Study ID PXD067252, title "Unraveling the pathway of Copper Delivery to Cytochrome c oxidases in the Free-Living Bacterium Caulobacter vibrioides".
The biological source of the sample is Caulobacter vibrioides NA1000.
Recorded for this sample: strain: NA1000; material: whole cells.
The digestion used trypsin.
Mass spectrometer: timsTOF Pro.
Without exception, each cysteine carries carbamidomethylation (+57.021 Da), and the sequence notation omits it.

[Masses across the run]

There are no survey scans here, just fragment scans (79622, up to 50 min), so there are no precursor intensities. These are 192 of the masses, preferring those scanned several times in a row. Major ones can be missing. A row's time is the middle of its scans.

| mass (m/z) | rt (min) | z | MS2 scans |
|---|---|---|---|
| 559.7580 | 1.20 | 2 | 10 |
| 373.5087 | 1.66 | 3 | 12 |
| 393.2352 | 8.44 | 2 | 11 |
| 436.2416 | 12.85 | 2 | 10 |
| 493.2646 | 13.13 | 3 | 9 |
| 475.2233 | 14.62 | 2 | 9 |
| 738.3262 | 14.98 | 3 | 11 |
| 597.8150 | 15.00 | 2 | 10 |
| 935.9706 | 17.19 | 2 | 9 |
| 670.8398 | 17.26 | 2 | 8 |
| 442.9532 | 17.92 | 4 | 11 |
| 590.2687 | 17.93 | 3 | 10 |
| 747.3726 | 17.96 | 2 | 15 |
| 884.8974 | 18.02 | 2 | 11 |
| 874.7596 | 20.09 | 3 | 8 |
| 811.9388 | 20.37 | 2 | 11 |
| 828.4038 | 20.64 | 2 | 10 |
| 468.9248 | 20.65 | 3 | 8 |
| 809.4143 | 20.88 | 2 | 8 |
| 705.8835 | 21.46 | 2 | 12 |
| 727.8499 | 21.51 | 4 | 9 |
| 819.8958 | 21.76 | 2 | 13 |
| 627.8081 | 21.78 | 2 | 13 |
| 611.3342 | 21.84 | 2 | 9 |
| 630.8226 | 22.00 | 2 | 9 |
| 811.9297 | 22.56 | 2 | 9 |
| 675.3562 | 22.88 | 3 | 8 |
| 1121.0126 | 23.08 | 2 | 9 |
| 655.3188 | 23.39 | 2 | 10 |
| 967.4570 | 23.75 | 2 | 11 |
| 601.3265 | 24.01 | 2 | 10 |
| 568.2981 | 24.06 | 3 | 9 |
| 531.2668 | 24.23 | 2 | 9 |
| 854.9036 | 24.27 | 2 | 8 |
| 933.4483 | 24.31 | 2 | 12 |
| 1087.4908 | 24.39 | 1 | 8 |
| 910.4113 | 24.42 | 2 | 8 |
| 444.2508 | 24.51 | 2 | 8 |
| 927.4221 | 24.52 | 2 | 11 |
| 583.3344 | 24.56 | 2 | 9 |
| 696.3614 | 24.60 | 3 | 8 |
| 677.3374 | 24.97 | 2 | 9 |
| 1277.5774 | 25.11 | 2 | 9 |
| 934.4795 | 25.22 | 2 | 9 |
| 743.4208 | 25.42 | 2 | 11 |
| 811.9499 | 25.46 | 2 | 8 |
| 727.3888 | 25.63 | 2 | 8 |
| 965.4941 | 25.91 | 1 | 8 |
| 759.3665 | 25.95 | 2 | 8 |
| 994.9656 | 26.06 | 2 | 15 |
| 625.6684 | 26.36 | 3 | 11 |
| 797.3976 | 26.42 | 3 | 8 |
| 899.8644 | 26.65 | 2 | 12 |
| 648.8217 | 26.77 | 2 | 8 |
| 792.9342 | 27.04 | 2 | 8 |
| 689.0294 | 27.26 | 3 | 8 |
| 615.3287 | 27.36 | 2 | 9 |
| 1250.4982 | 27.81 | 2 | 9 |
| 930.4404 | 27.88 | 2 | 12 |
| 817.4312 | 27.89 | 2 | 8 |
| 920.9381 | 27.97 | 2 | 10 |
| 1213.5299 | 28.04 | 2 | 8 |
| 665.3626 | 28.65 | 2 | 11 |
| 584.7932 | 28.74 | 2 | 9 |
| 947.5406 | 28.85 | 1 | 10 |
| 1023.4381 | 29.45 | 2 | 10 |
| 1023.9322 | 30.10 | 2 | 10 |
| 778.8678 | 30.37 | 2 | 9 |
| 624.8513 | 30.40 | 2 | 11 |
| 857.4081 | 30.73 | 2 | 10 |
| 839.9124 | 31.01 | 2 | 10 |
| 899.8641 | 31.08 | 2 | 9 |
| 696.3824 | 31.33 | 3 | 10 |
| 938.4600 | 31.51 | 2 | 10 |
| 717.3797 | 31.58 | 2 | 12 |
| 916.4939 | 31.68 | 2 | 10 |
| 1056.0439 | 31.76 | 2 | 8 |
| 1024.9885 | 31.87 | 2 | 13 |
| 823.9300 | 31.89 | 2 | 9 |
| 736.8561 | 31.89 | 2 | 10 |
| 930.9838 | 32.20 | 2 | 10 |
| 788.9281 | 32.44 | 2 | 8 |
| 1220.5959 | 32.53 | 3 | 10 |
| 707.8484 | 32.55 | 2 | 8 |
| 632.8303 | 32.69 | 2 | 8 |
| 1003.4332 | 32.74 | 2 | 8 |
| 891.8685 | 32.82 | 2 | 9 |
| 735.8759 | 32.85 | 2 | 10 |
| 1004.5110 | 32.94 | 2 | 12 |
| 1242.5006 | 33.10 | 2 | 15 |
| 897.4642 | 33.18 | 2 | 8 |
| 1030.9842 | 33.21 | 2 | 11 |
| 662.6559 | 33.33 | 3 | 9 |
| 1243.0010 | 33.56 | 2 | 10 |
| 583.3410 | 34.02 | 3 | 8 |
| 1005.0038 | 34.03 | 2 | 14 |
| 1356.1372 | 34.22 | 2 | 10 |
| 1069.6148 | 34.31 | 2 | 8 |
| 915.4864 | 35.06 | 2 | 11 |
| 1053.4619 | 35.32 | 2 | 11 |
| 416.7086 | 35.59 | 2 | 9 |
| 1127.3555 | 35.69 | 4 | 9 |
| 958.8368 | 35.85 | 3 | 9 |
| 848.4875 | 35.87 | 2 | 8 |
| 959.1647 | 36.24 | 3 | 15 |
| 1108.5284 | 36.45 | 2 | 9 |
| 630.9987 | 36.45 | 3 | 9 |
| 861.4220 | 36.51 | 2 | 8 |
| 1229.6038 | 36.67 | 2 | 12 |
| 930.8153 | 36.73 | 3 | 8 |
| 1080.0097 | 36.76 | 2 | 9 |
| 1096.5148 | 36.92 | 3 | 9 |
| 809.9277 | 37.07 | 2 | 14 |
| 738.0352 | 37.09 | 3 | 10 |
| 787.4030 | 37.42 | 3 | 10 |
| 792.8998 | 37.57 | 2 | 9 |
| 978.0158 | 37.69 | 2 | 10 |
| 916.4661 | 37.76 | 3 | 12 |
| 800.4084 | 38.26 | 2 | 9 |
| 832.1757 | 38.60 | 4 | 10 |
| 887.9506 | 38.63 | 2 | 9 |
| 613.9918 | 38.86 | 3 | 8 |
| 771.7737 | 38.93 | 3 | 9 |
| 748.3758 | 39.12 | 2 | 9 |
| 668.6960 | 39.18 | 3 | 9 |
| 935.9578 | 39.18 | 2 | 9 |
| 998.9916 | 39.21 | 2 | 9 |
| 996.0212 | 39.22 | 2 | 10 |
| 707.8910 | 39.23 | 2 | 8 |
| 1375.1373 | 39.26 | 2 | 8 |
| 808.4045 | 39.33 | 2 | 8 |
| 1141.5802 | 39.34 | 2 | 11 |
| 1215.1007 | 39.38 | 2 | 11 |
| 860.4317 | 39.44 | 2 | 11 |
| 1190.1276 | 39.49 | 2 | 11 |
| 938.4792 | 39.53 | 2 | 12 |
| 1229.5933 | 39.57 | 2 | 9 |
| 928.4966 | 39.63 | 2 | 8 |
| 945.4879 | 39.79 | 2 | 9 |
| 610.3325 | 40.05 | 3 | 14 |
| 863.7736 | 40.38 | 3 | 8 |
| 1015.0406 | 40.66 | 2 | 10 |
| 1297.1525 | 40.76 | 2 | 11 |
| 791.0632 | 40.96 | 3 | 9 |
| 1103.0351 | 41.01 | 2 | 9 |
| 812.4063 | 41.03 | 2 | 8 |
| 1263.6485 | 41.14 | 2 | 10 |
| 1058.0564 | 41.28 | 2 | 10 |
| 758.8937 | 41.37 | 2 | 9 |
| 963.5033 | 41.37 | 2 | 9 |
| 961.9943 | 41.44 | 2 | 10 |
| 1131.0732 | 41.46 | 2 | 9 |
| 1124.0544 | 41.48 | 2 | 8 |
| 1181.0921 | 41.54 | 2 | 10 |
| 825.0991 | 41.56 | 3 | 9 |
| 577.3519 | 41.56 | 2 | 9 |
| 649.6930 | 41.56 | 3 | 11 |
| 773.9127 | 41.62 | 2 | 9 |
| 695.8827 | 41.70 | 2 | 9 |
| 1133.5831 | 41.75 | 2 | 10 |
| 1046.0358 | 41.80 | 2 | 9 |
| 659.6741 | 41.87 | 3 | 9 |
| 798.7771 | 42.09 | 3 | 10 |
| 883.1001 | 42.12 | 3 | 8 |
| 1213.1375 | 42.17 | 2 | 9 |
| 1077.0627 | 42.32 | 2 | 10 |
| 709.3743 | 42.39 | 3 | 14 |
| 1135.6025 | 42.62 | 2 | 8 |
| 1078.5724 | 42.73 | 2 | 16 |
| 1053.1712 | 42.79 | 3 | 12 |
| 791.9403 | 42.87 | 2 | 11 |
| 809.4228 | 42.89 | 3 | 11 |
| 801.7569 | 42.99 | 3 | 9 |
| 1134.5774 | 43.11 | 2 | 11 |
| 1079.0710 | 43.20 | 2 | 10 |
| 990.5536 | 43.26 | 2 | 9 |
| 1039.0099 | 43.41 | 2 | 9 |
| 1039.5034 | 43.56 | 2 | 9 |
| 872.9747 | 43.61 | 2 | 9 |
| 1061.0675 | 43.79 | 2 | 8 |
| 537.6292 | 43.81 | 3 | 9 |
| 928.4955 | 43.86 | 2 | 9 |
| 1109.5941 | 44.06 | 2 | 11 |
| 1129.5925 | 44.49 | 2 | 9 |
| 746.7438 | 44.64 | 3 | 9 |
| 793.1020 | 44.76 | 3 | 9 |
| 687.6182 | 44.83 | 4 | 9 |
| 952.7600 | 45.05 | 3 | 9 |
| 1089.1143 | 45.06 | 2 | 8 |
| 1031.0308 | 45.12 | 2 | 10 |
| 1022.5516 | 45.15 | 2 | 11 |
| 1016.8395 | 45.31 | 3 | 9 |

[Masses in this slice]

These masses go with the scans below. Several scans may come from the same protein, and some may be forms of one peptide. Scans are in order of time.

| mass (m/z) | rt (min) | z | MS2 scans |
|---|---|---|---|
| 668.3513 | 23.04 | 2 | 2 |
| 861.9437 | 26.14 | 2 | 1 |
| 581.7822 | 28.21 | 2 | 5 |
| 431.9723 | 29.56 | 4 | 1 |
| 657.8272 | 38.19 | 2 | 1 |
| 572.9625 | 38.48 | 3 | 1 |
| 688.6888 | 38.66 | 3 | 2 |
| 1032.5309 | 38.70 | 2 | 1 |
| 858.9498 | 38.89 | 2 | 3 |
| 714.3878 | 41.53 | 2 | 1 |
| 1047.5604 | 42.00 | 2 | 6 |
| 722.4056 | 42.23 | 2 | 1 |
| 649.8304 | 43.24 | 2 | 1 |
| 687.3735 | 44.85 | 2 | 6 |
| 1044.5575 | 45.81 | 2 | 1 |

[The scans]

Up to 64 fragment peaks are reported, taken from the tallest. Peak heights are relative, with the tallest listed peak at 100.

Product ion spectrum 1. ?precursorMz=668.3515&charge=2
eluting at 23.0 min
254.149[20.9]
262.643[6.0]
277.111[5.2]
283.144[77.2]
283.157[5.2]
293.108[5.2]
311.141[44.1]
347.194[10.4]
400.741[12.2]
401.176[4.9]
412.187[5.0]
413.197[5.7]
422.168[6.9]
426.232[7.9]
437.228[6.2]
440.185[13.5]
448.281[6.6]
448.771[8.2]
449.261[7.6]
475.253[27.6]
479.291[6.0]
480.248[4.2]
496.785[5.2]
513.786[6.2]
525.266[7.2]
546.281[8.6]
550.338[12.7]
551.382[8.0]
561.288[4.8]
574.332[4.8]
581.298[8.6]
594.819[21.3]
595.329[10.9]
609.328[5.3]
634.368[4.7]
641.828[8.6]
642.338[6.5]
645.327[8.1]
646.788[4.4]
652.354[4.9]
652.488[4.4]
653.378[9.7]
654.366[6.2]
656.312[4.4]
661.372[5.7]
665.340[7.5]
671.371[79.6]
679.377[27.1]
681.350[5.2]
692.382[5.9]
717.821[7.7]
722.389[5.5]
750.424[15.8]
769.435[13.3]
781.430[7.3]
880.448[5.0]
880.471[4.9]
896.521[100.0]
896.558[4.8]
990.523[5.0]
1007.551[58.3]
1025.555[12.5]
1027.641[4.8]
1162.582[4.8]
Peptide call: FYEPKPVGAEAK [very strong]
Protein: Replication-associated recombination protein A (CCNA_01342, A0A0H3C719)
What each peak is: 347.194 -> y3 | 475.253 -> y5 | 671.371 -> y7 | 896.521 -> y9 | 448.771 -> y9 2+ | 1025.555 -> y10 | 594.819 -> y11 2+ | 311.141 -> b2 | 440.185 -> b3 | 665.340 -> b5 | 1007.551 -> y10-H2O | 422.168 -> b3-H2O | 283.144 -> a2 | 412.187 -> a3 | 254.149 -> int(PVG) | 525.266 -> int(PVGAEA) | 550.338 -> int(PKPVGA)

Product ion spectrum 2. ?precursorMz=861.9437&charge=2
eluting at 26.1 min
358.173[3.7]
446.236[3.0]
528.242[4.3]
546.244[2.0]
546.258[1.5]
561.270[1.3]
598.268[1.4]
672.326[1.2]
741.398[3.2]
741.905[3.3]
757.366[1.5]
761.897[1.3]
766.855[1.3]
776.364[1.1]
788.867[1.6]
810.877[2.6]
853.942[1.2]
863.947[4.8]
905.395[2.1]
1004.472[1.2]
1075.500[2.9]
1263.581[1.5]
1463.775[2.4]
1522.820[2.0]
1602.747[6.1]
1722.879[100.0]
Peptide call: AEAAENRPLPIDAEAR [weak]
Protein: Replication-associated recombination protein A (CCNA_01342, A0A0H3C719), if the peptide is right
What each peak is: 446.236 -> y4 | 561.270 -> y5 | 1522.820 -> y14 | 761.897 -> y14 2+ | 358.173 -> y3-NH3 | 1722.879 -> precursor

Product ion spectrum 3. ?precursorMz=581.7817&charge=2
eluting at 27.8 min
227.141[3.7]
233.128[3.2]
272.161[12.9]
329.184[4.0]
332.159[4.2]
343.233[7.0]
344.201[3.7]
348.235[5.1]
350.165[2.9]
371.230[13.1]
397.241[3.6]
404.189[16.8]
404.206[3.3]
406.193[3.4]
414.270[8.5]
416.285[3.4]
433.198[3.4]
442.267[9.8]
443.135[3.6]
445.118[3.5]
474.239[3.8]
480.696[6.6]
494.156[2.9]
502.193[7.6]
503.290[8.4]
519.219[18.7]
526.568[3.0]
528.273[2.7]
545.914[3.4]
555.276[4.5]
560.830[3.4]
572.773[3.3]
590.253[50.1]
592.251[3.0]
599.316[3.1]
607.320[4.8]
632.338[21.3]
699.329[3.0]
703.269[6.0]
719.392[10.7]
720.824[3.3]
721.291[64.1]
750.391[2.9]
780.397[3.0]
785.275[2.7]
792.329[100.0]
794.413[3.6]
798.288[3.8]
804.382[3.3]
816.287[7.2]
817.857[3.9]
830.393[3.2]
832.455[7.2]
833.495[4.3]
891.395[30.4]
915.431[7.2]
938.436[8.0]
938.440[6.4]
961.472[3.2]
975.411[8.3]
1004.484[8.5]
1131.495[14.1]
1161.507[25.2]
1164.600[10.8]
Peptide call: SALVAMADGDGR [very strong]
Protein: Replication-associated recombination protein A (CCNA_01342, A0A0H3C719)
What each peak is: 404.189 -> y4 | 519.219 -> y5 | 590.253 -> y6 | 721.291 -> y7 | 792.329 -> y8 | 891.395 -> y9 | 1004.484 -> y10 | 272.161 -> b3 | 371.230 -> b4 | 442.267 -> b5 | 502.193 -> y5-NH3 | 343.233 -> a4 | 414.270 -> a5 | 572.773 -> precursor-H2O 2+

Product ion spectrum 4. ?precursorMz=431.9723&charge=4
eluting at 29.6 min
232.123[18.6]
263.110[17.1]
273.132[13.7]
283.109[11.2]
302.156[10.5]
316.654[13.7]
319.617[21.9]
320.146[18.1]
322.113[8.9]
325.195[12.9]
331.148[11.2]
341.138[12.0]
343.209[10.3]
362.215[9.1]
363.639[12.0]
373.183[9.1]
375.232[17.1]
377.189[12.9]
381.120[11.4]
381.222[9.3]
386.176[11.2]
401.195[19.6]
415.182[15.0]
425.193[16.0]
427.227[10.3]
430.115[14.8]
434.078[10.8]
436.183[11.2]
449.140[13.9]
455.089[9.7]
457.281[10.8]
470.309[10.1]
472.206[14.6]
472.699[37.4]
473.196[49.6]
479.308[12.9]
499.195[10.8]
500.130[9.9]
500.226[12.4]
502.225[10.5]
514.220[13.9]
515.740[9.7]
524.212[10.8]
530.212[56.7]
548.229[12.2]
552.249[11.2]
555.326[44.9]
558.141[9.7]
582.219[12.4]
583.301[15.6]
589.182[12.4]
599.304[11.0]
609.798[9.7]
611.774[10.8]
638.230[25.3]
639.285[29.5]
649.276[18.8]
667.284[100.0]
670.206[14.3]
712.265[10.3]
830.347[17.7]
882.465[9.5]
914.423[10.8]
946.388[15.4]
Peptide call: DREEHYNLISALHK [strong]
Protein: Replication-associated recombination protein A (CCNA_01342, A0A0H3C719)
What each peak is: 555.326 -> y5 | 667.284 -> b5 | 830.347 -> b6 | 472.699 -> b7 2+ | 649.276 -> b5-H2O | 373.183 -> a3 | 639.285 -> a5

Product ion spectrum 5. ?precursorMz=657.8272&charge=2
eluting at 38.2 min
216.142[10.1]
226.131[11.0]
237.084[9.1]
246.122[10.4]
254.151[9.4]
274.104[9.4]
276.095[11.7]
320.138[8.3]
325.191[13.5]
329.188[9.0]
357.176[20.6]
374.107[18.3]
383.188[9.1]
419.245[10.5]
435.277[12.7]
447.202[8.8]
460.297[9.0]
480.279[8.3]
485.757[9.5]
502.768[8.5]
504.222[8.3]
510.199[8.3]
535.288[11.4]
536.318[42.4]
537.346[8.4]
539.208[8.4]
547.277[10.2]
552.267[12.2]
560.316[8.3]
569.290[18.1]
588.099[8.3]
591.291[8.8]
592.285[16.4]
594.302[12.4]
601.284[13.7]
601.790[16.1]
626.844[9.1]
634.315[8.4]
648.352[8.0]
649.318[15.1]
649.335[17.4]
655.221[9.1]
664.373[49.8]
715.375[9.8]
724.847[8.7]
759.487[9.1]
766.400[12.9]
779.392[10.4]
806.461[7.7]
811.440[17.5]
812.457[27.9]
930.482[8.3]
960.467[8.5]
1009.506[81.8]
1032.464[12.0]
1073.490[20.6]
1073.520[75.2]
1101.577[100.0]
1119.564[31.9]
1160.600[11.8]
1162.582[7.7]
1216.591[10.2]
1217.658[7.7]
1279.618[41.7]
Peptide call: LQDM(+15.99)FQTFLR [very strong]
Protein: Flagellar FliL protein (fliL, B8GXB6)
What each peak is: 435.277 -> y3 | 536.318 -> y4 | 664.373 -> y5 | 811.440 -> y6 | 1073.520 -> y8 | 601.284 -> y9 2+ | 357.176 -> b3 | 504.222 -> b4 | 1009.506 -> y8-CH4SO | 569.290 -> y9-CH4SO 2+ | 592.285 -> y9-H2O 2+ | 329.188 -> a3 | 649.318 -> precursor-NH3 2+ | 601.790 -> y9 2+ M+1

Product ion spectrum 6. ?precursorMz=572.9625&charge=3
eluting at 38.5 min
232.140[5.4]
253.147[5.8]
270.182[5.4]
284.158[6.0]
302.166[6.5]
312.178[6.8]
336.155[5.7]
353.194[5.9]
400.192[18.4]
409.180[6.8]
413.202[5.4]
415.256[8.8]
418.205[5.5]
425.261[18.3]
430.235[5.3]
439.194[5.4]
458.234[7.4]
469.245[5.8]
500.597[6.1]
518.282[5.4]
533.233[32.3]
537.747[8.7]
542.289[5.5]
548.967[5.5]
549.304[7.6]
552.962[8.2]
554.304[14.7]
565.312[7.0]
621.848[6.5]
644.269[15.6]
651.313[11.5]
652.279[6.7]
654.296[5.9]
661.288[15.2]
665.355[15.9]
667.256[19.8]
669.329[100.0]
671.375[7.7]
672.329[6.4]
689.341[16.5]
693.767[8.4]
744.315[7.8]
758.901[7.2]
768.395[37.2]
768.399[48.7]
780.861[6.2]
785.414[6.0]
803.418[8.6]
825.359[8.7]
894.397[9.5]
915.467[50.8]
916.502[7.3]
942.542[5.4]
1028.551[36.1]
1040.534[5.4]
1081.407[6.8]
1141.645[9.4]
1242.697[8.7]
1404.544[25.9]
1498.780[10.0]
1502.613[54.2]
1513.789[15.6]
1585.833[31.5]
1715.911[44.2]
Peptide call: MAGQSTLLFVDEIHR [very strong]
Protein: Replication-associated recombination protein A (CCNA_01342, A0A0H3C719)
What each peak is: 312.178 -> y2 | 425.261 -> y3 | 554.304 -> y4 | 669.329 -> y5 | 768.399 -> y6 | 915.467 -> y7 | 458.234 -> y7 2+ | 1028.551 -> y8 | 1141.645 -> y9 | 1242.697 -> y10 | 621.848 -> y10 2+ | 665.355 -> y11 2+ | 1585.833 -> y14 | 651.313 -> y5-H2O | 415.256 -> int(STLL)

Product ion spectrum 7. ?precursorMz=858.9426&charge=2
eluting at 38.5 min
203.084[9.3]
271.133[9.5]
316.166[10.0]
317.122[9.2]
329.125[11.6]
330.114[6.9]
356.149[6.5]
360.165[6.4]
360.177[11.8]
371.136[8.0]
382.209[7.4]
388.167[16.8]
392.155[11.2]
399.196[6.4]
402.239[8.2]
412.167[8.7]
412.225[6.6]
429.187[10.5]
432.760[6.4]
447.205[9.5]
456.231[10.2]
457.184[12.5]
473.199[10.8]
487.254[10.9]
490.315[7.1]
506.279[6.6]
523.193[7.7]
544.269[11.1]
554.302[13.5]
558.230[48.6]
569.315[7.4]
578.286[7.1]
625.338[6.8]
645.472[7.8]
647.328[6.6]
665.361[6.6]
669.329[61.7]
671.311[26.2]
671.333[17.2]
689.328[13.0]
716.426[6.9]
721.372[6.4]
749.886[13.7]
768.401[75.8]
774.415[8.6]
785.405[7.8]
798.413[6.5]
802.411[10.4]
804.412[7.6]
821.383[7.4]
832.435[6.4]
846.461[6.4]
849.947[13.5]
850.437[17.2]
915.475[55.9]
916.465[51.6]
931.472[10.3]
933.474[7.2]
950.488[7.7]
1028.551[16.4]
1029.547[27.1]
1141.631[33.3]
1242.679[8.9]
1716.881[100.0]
The same neutral mass as scan 6, in a different charge state and at about the same time. Shared peaks include scan 6's y4, y5, y6, y7, y8, y9, y10 and y11 2+.
Peptide call: MAGQSTLLFVDEIHR [very strong]
Protein: Replication-associated recombination protein A (CCNA_01342, A0A0H3C719)
What each peak is: 554.302 -> y4 | 669.329 -> y5 | 768.401 -> y6 | 915.475 -> y7 | 1028.551 -> y8 | 1141.631 -> y9 | 1242.679 -> y10 | 665.361 -> y11 2+ | 203.084 -> b2 | 388.167 -> b4 | 689.328 -> b7 | 802.411 -> b8 | 371.136 -> b4-NH3 | 457.184 -> b5-H2O | 558.230 -> b6-H2O | 671.311 -> b7-H2O | 931.472 -> b9-H2O | 774.415 -> a8 | 849.947 -> precursor-H2O 2+ | 850.437 -> precursor-NH3 2+ | 1716.881 -> precursor

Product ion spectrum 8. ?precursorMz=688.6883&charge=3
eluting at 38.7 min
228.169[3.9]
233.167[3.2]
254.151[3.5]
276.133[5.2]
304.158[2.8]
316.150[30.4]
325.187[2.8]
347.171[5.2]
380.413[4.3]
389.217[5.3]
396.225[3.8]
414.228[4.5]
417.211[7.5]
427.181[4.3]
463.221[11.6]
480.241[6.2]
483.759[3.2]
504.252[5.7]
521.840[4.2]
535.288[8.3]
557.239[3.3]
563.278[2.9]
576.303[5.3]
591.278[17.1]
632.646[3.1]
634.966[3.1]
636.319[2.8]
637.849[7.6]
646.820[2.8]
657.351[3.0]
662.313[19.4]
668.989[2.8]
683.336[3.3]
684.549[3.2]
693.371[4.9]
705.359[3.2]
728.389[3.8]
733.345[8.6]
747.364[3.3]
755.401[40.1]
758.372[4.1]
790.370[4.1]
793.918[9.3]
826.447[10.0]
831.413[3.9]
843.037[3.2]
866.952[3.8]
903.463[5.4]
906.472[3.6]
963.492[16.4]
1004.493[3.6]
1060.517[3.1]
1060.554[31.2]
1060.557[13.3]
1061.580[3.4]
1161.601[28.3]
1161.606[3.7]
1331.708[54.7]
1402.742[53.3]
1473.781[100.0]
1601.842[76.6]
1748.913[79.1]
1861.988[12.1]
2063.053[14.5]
Peptide call: SDLFQAAGLTPHAPSPLADR [very strong]
Protein: Replication-associated recombination protein A (CCNA_01342, A0A0H3C719)
What each peak is: 755.401 -> y7 | 826.447 -> y8 | 963.492 -> y9 | 1060.554 -> y10 | 1161.601 -> y11 | 637.849 -> y12 2+ | 1331.708 -> y13 | 1402.742 -> y14 | 1473.781 -> y15 | 1601.842 -> y16 | 1748.913 -> y17 | 1861.988 -> y18 | 316.150 -> b3 | 463.221 -> b4 | 591.278 -> b5 | 662.313 -> b6 | 733.345 -> b7 | 790.370 -> b8 | 903.463 -> b9 | 1004.493 -> b10 | 747.364 -> b15 2+ | 657.351 -> y13-H2O 2+ | 693.371 -> y14-NH3 2+ | 728.389 -> y15-H2O 2+ | 646.820 -> b13-NH3 2+ | 705.359 -> a7 | 276.133 -> int(FQ) | 347.171 -> int(FQA) | 389.217 -> int(LFQ)

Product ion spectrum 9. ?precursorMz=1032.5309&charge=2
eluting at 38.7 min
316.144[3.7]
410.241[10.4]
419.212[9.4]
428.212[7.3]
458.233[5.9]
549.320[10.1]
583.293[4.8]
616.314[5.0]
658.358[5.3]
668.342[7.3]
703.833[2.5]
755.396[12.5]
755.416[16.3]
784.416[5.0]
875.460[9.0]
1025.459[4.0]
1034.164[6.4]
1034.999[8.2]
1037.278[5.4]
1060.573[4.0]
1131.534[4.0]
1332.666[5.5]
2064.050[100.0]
Peptide call: SDLFQAAGLTPHAPSPLADR [weak]
Protein: Replication-associated recombination protein A (CCNA_01342, A0A0H3C719), if the peptide is right
What each peak is: 658.358 -> y6 | 755.396 -> y7 | 1060.573 -> y10 | 2064.050 -> precursor

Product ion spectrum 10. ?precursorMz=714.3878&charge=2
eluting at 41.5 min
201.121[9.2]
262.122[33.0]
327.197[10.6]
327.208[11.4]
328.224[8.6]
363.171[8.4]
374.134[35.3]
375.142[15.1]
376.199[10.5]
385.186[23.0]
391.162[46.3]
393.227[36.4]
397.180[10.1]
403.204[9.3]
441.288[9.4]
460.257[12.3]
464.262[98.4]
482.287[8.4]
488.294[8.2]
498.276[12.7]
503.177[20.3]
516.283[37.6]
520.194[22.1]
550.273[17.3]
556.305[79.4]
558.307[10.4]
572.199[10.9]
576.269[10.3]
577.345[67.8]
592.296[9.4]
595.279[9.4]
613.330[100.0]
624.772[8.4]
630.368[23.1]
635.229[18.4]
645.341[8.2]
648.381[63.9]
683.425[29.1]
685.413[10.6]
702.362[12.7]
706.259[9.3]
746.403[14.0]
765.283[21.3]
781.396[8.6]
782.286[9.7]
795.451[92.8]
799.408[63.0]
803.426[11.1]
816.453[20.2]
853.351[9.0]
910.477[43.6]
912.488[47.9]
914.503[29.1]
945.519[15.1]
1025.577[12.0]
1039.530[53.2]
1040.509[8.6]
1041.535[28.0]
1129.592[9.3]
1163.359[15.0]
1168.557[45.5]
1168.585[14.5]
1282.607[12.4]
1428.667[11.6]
Peptide call: LASMILWGPPGTGK [strong]
Protein: Replication-associated recombination protein A (CCNA_01342, A0A0H3C719)
What each peak is: 556.305 -> y6 | 613.330 -> y7 | 799.408 -> y8 | 912.488 -> y9 | 1025.577 -> y10 | 403.204 -> b4 | 516.283 -> b5 | 781.396 -> y8-H2O | 385.186 -> b4-H2O | 498.276 -> b5-H2O
Likely interfering peptide: FNEEDFAIAFAR, charge 2, m/z 715.35; its peaks: 391.162 -> b3 | 464.262 -> y4 | 577.345 -> y5 | 635.229 -> b5 | 648.381 -> y6 | 795.451 -> y7 | 910.477 -> y8 | 1168.557 -> y10 | 1282.607 -> y11

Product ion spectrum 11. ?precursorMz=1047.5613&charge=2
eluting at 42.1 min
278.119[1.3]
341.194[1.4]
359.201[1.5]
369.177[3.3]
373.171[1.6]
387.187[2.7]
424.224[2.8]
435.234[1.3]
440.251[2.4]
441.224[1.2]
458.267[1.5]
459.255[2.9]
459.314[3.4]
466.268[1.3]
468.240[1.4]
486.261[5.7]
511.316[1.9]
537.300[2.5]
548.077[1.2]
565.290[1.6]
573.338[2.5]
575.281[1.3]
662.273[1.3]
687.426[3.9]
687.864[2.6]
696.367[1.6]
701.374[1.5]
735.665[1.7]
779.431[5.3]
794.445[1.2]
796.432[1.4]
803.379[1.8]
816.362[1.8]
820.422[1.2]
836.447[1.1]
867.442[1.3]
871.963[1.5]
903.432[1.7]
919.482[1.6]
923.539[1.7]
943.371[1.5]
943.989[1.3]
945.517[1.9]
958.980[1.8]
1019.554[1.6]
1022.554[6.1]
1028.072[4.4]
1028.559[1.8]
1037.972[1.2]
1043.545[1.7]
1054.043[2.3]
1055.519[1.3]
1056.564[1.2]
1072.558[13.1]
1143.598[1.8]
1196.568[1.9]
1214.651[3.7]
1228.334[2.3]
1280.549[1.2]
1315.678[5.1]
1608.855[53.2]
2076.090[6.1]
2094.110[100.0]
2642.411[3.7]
Peptide call: none found

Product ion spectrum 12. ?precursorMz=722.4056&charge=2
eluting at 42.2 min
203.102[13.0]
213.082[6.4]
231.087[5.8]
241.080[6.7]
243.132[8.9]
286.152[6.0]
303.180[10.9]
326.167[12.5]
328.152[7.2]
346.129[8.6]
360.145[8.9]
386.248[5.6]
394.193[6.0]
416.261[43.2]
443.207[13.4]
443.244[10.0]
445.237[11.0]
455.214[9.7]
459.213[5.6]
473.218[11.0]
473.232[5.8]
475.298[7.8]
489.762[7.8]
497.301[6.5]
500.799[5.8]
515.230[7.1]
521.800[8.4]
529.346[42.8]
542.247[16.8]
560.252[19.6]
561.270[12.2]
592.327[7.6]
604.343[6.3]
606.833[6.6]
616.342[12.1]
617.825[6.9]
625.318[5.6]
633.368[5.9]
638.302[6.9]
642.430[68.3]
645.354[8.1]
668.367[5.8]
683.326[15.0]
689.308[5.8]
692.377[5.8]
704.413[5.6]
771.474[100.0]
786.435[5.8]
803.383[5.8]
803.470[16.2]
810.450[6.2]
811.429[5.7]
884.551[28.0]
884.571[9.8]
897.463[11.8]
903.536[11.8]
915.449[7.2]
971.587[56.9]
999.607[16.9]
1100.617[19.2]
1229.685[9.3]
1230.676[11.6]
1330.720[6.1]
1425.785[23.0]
Peptide call: LTEESLELLLQR [very strong]
Protein: Replication-associated recombination protein A (CCNA_01342, A0A0H3C719)
What each peak is: 303.180 -> y2 | 416.261 -> y3 | 529.346 -> y4 | 642.430 -> y5 | 771.474 -> y6 | 884.551 -> y7 | 971.587 -> y8 | 1100.617 -> y9 | 1229.685 -> y10 | 1330.720 -> y11 | 473.218 -> b4 | 560.252 -> b5 | 915.449 -> b8 | 286.152 -> y2-NH3 | 606.833 -> y10-NH3 2+ | 326.167 -> b3-H2O | 455.214 -> b4-H2O | 542.247 -> b5-H2O | 897.463 -> b8-H2O | 243.132 -> int(LE)

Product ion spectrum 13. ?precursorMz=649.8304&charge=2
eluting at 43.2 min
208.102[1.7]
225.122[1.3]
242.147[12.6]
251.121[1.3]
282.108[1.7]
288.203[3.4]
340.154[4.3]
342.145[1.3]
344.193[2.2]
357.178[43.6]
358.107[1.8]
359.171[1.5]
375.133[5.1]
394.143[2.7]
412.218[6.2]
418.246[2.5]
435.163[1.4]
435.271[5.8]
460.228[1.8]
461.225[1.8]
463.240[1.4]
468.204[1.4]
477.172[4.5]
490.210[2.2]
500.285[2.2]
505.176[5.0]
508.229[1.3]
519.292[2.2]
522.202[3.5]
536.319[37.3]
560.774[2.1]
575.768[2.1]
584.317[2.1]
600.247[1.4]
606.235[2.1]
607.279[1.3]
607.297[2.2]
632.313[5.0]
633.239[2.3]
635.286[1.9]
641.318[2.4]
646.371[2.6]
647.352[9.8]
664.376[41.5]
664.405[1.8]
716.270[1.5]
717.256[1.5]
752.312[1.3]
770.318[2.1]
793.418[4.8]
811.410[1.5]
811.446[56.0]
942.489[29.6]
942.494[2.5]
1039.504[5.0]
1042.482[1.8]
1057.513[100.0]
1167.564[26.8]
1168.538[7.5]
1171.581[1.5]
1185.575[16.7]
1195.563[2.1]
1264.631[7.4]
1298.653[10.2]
Against scan 5, this peptide measures about 15.99 Da lighter. The peaks in common include that scan's b3, y3, y4, y5 and y6. Shifted by that mass: that scan's y8 to 1057.513.
Peptide call: LQDMFQTFLR [very strong]
Protein: Flagellar FliL protein (fliL, B8GXB6)
What each peak is: 288.203 -> y2 | 435.271 -> y3 | 536.319 -> y4 | 664.376 -> y5 | 811.446 -> y6 | 942.489 -> y7 | 1057.513 -> y8 | 1185.575 -> y9 | 242.147 -> b2 | 357.178 -> b3 | 635.286 -> b5 | 418.246 -> y3-NH3 | 519.292 -> y4-NH3 | 646.371 -> y5-H2O | 647.352 -> y5-NH3 | 1039.504 -> y8-H2O | 1167.564 -> y9-H2O | 1168.538 -> y9-NH3 | 225.122 -> b2-NH3 | 340.154 -> b3-NH3 | 641.318 -> precursor-NH3 2+ | 1298.653 -> precursor | 375.133 -> int(QDM) | 394.143 -> int(DMF) | 522.202 -> int(QDMF)

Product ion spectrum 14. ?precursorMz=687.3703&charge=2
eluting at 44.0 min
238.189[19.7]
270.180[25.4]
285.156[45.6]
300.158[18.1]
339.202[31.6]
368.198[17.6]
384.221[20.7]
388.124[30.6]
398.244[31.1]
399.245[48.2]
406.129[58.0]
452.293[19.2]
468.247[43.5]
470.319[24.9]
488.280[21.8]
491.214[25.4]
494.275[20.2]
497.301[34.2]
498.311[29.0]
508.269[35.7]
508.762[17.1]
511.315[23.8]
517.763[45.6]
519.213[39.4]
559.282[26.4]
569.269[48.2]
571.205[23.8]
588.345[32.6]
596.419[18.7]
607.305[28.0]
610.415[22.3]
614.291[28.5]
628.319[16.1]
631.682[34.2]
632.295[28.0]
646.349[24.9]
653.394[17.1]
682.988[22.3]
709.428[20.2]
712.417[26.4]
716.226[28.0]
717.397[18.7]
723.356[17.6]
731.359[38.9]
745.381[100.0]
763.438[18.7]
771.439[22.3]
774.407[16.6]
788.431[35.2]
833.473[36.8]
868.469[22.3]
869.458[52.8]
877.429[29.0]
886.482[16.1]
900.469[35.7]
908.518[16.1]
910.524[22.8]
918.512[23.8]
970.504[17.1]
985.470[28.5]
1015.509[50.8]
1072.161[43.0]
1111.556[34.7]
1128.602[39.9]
Peptide call: VNAVLIEEM(+15.99)LIN [strong]
Protein: Flagellar FliL protein (fliL, B8GXB6)
What each peak is: 877.429 -> y7 | 285.156 -> b3 | 384.221 -> b4 | 497.301 -> b5 | 868.469 -> b8 | 1015.509 -> b9 | 1128.602 -> b10 | 1111.556 -> b10-NH3

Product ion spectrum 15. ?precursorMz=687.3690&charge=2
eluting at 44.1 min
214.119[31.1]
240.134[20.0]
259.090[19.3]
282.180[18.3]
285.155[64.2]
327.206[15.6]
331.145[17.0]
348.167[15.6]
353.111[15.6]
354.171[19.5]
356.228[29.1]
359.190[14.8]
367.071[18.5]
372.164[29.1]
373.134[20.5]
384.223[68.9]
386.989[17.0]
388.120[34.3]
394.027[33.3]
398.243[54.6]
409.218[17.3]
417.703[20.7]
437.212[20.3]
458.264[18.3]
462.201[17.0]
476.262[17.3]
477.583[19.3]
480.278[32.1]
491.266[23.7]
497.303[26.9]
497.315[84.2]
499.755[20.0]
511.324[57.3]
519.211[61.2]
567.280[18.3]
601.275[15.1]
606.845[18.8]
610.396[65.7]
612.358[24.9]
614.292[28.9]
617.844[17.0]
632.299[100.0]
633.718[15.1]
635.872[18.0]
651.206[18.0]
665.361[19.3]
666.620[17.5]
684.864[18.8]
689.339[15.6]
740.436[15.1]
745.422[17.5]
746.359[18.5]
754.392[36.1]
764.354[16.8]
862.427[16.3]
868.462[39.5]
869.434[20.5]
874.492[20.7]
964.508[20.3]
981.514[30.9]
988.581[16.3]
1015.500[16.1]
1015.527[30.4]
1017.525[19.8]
The same precursor as scan 14 and at about the same time. Recurring here: that scan's b3, b4, b5, b8 and b9.
Peptide call: VNAVLIEEM(+15.99)LIN [very strong]
Protein: Flagellar FliL protein (fliL, B8GXB6)
What each peak is: 764.354 -> y6 | 214.119 -> b2 | 285.155 -> b3 | 384.223 -> b4 | 497.303 -> b5 | 610.396 -> b6 | 868.462 -> b8 | 1015.500 -> b9 | 480.278 -> b5-NH3 | 356.228 -> a4 | 519.211 -> int(IEEM(+15.99))

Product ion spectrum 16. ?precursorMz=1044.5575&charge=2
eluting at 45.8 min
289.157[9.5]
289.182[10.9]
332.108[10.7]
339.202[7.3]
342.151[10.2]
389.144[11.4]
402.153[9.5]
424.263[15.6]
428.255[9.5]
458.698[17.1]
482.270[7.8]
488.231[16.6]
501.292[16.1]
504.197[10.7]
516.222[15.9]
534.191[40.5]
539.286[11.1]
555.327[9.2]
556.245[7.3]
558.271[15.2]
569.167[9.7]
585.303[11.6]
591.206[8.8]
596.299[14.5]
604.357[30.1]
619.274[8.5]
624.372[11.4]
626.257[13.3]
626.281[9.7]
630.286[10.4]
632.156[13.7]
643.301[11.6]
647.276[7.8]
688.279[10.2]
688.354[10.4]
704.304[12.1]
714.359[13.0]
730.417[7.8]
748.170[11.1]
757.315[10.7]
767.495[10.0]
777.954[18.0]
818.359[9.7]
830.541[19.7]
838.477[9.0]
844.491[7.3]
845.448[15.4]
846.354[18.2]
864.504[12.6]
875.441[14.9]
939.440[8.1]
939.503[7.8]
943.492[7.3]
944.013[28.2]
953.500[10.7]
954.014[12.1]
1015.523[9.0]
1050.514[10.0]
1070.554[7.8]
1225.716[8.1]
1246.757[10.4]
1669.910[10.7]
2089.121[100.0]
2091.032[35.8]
Peptide call: MASEDIGAADPLSLLLTTAAK [strong]
Protein: Replication-associated recombination protein A (CCNA_01342, A0A0H3C719)
What each peak is: 289.182 -> y3 | 604.357 -> y6 | 830.541 -> y8 | 777.954 -> y16 2+ | 1669.910 -> y17 | 943.492 -> y19 2+ | 534.191 -> b5 | 647.276 -> b6 | 704.304 -> b7 | 846.354 -> b9 | 1225.716 -> y12-NH3 | 757.315 -> b8-H2O | 818.359 -> a9 | 332.108 -> int(SED)

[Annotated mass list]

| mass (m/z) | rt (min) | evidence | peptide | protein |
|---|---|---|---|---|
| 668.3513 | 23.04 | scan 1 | FYEPKPVGAEAK | Replication-associated recombination protein A (A0A0H3C719) |
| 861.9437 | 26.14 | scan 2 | AEAAENRPLPIDAEAR (uncertain) | Replication-associated recombination protein A (A0A0H3C719), if the peptide is right |
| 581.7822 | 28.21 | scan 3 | SALVAMADGDGR | Replication-associated recombination protein A (A0A0H3C719) |
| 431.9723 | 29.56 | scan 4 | DREEHYNLISALHK | Replication-associated recombination protein A (A0A0H3C719) |
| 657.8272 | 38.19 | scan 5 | LQDM(+15.99)FQTFLR | fliL |
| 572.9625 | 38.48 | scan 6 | MAGQSTLLFVDEIHR | Replication-associated recombination protein A (A0A0H3C719) |
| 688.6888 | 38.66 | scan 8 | SDLFQAAGLTPHAPSPLADR | Replication-associated recombination protein A (A0A0H3C719) |
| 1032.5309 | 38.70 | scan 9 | SDLFQAAGLTPHAPSPLADR (uncertain) | Replication-associated recombination protein A (A0A0H3C719), if the peptide is right |
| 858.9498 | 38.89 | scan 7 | MAGQSTLLFVDEIHR | Replication-associated recombination protein A (A0A0H3C719) |
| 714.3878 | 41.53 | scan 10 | LASMILWGPPGTGK | Replication-associated recombination protein A (A0A0H3C719) |
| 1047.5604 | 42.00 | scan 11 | unlabelled | - |
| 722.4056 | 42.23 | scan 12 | LTEESLELLLQR | Replication-associated recombination protein A (A0A0H3C719) |
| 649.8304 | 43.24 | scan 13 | LQDMFQTFLR | fliL |
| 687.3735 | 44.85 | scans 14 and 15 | VNAVLIEEM(+15.99)LIN | fliL |
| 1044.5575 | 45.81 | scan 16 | MASEDIGAADPLSLLLTTAAK | Replication-associated recombination protein A (A0A0H3C719) |

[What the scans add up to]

- Scans 1, 3, 4, 6, 7, 8, 10, 12 and 16: 8 peptides of Replication-associated recombination protein A (CCNA_01342, A0A0H3C719). These scans cover residues 2-21, 52-65, 105-119, 167-178, 195-206, 243-256, 290-310 and 406-417 of its 433 residues. Scans 2 and 9 may belong here too.
- Scans 5, 13, 14 and 15: 2 peptides of Flagellar FliL protein (fliL, B8GXB6). These scans cover residues 152-161 and 194-205 of its 205 residues.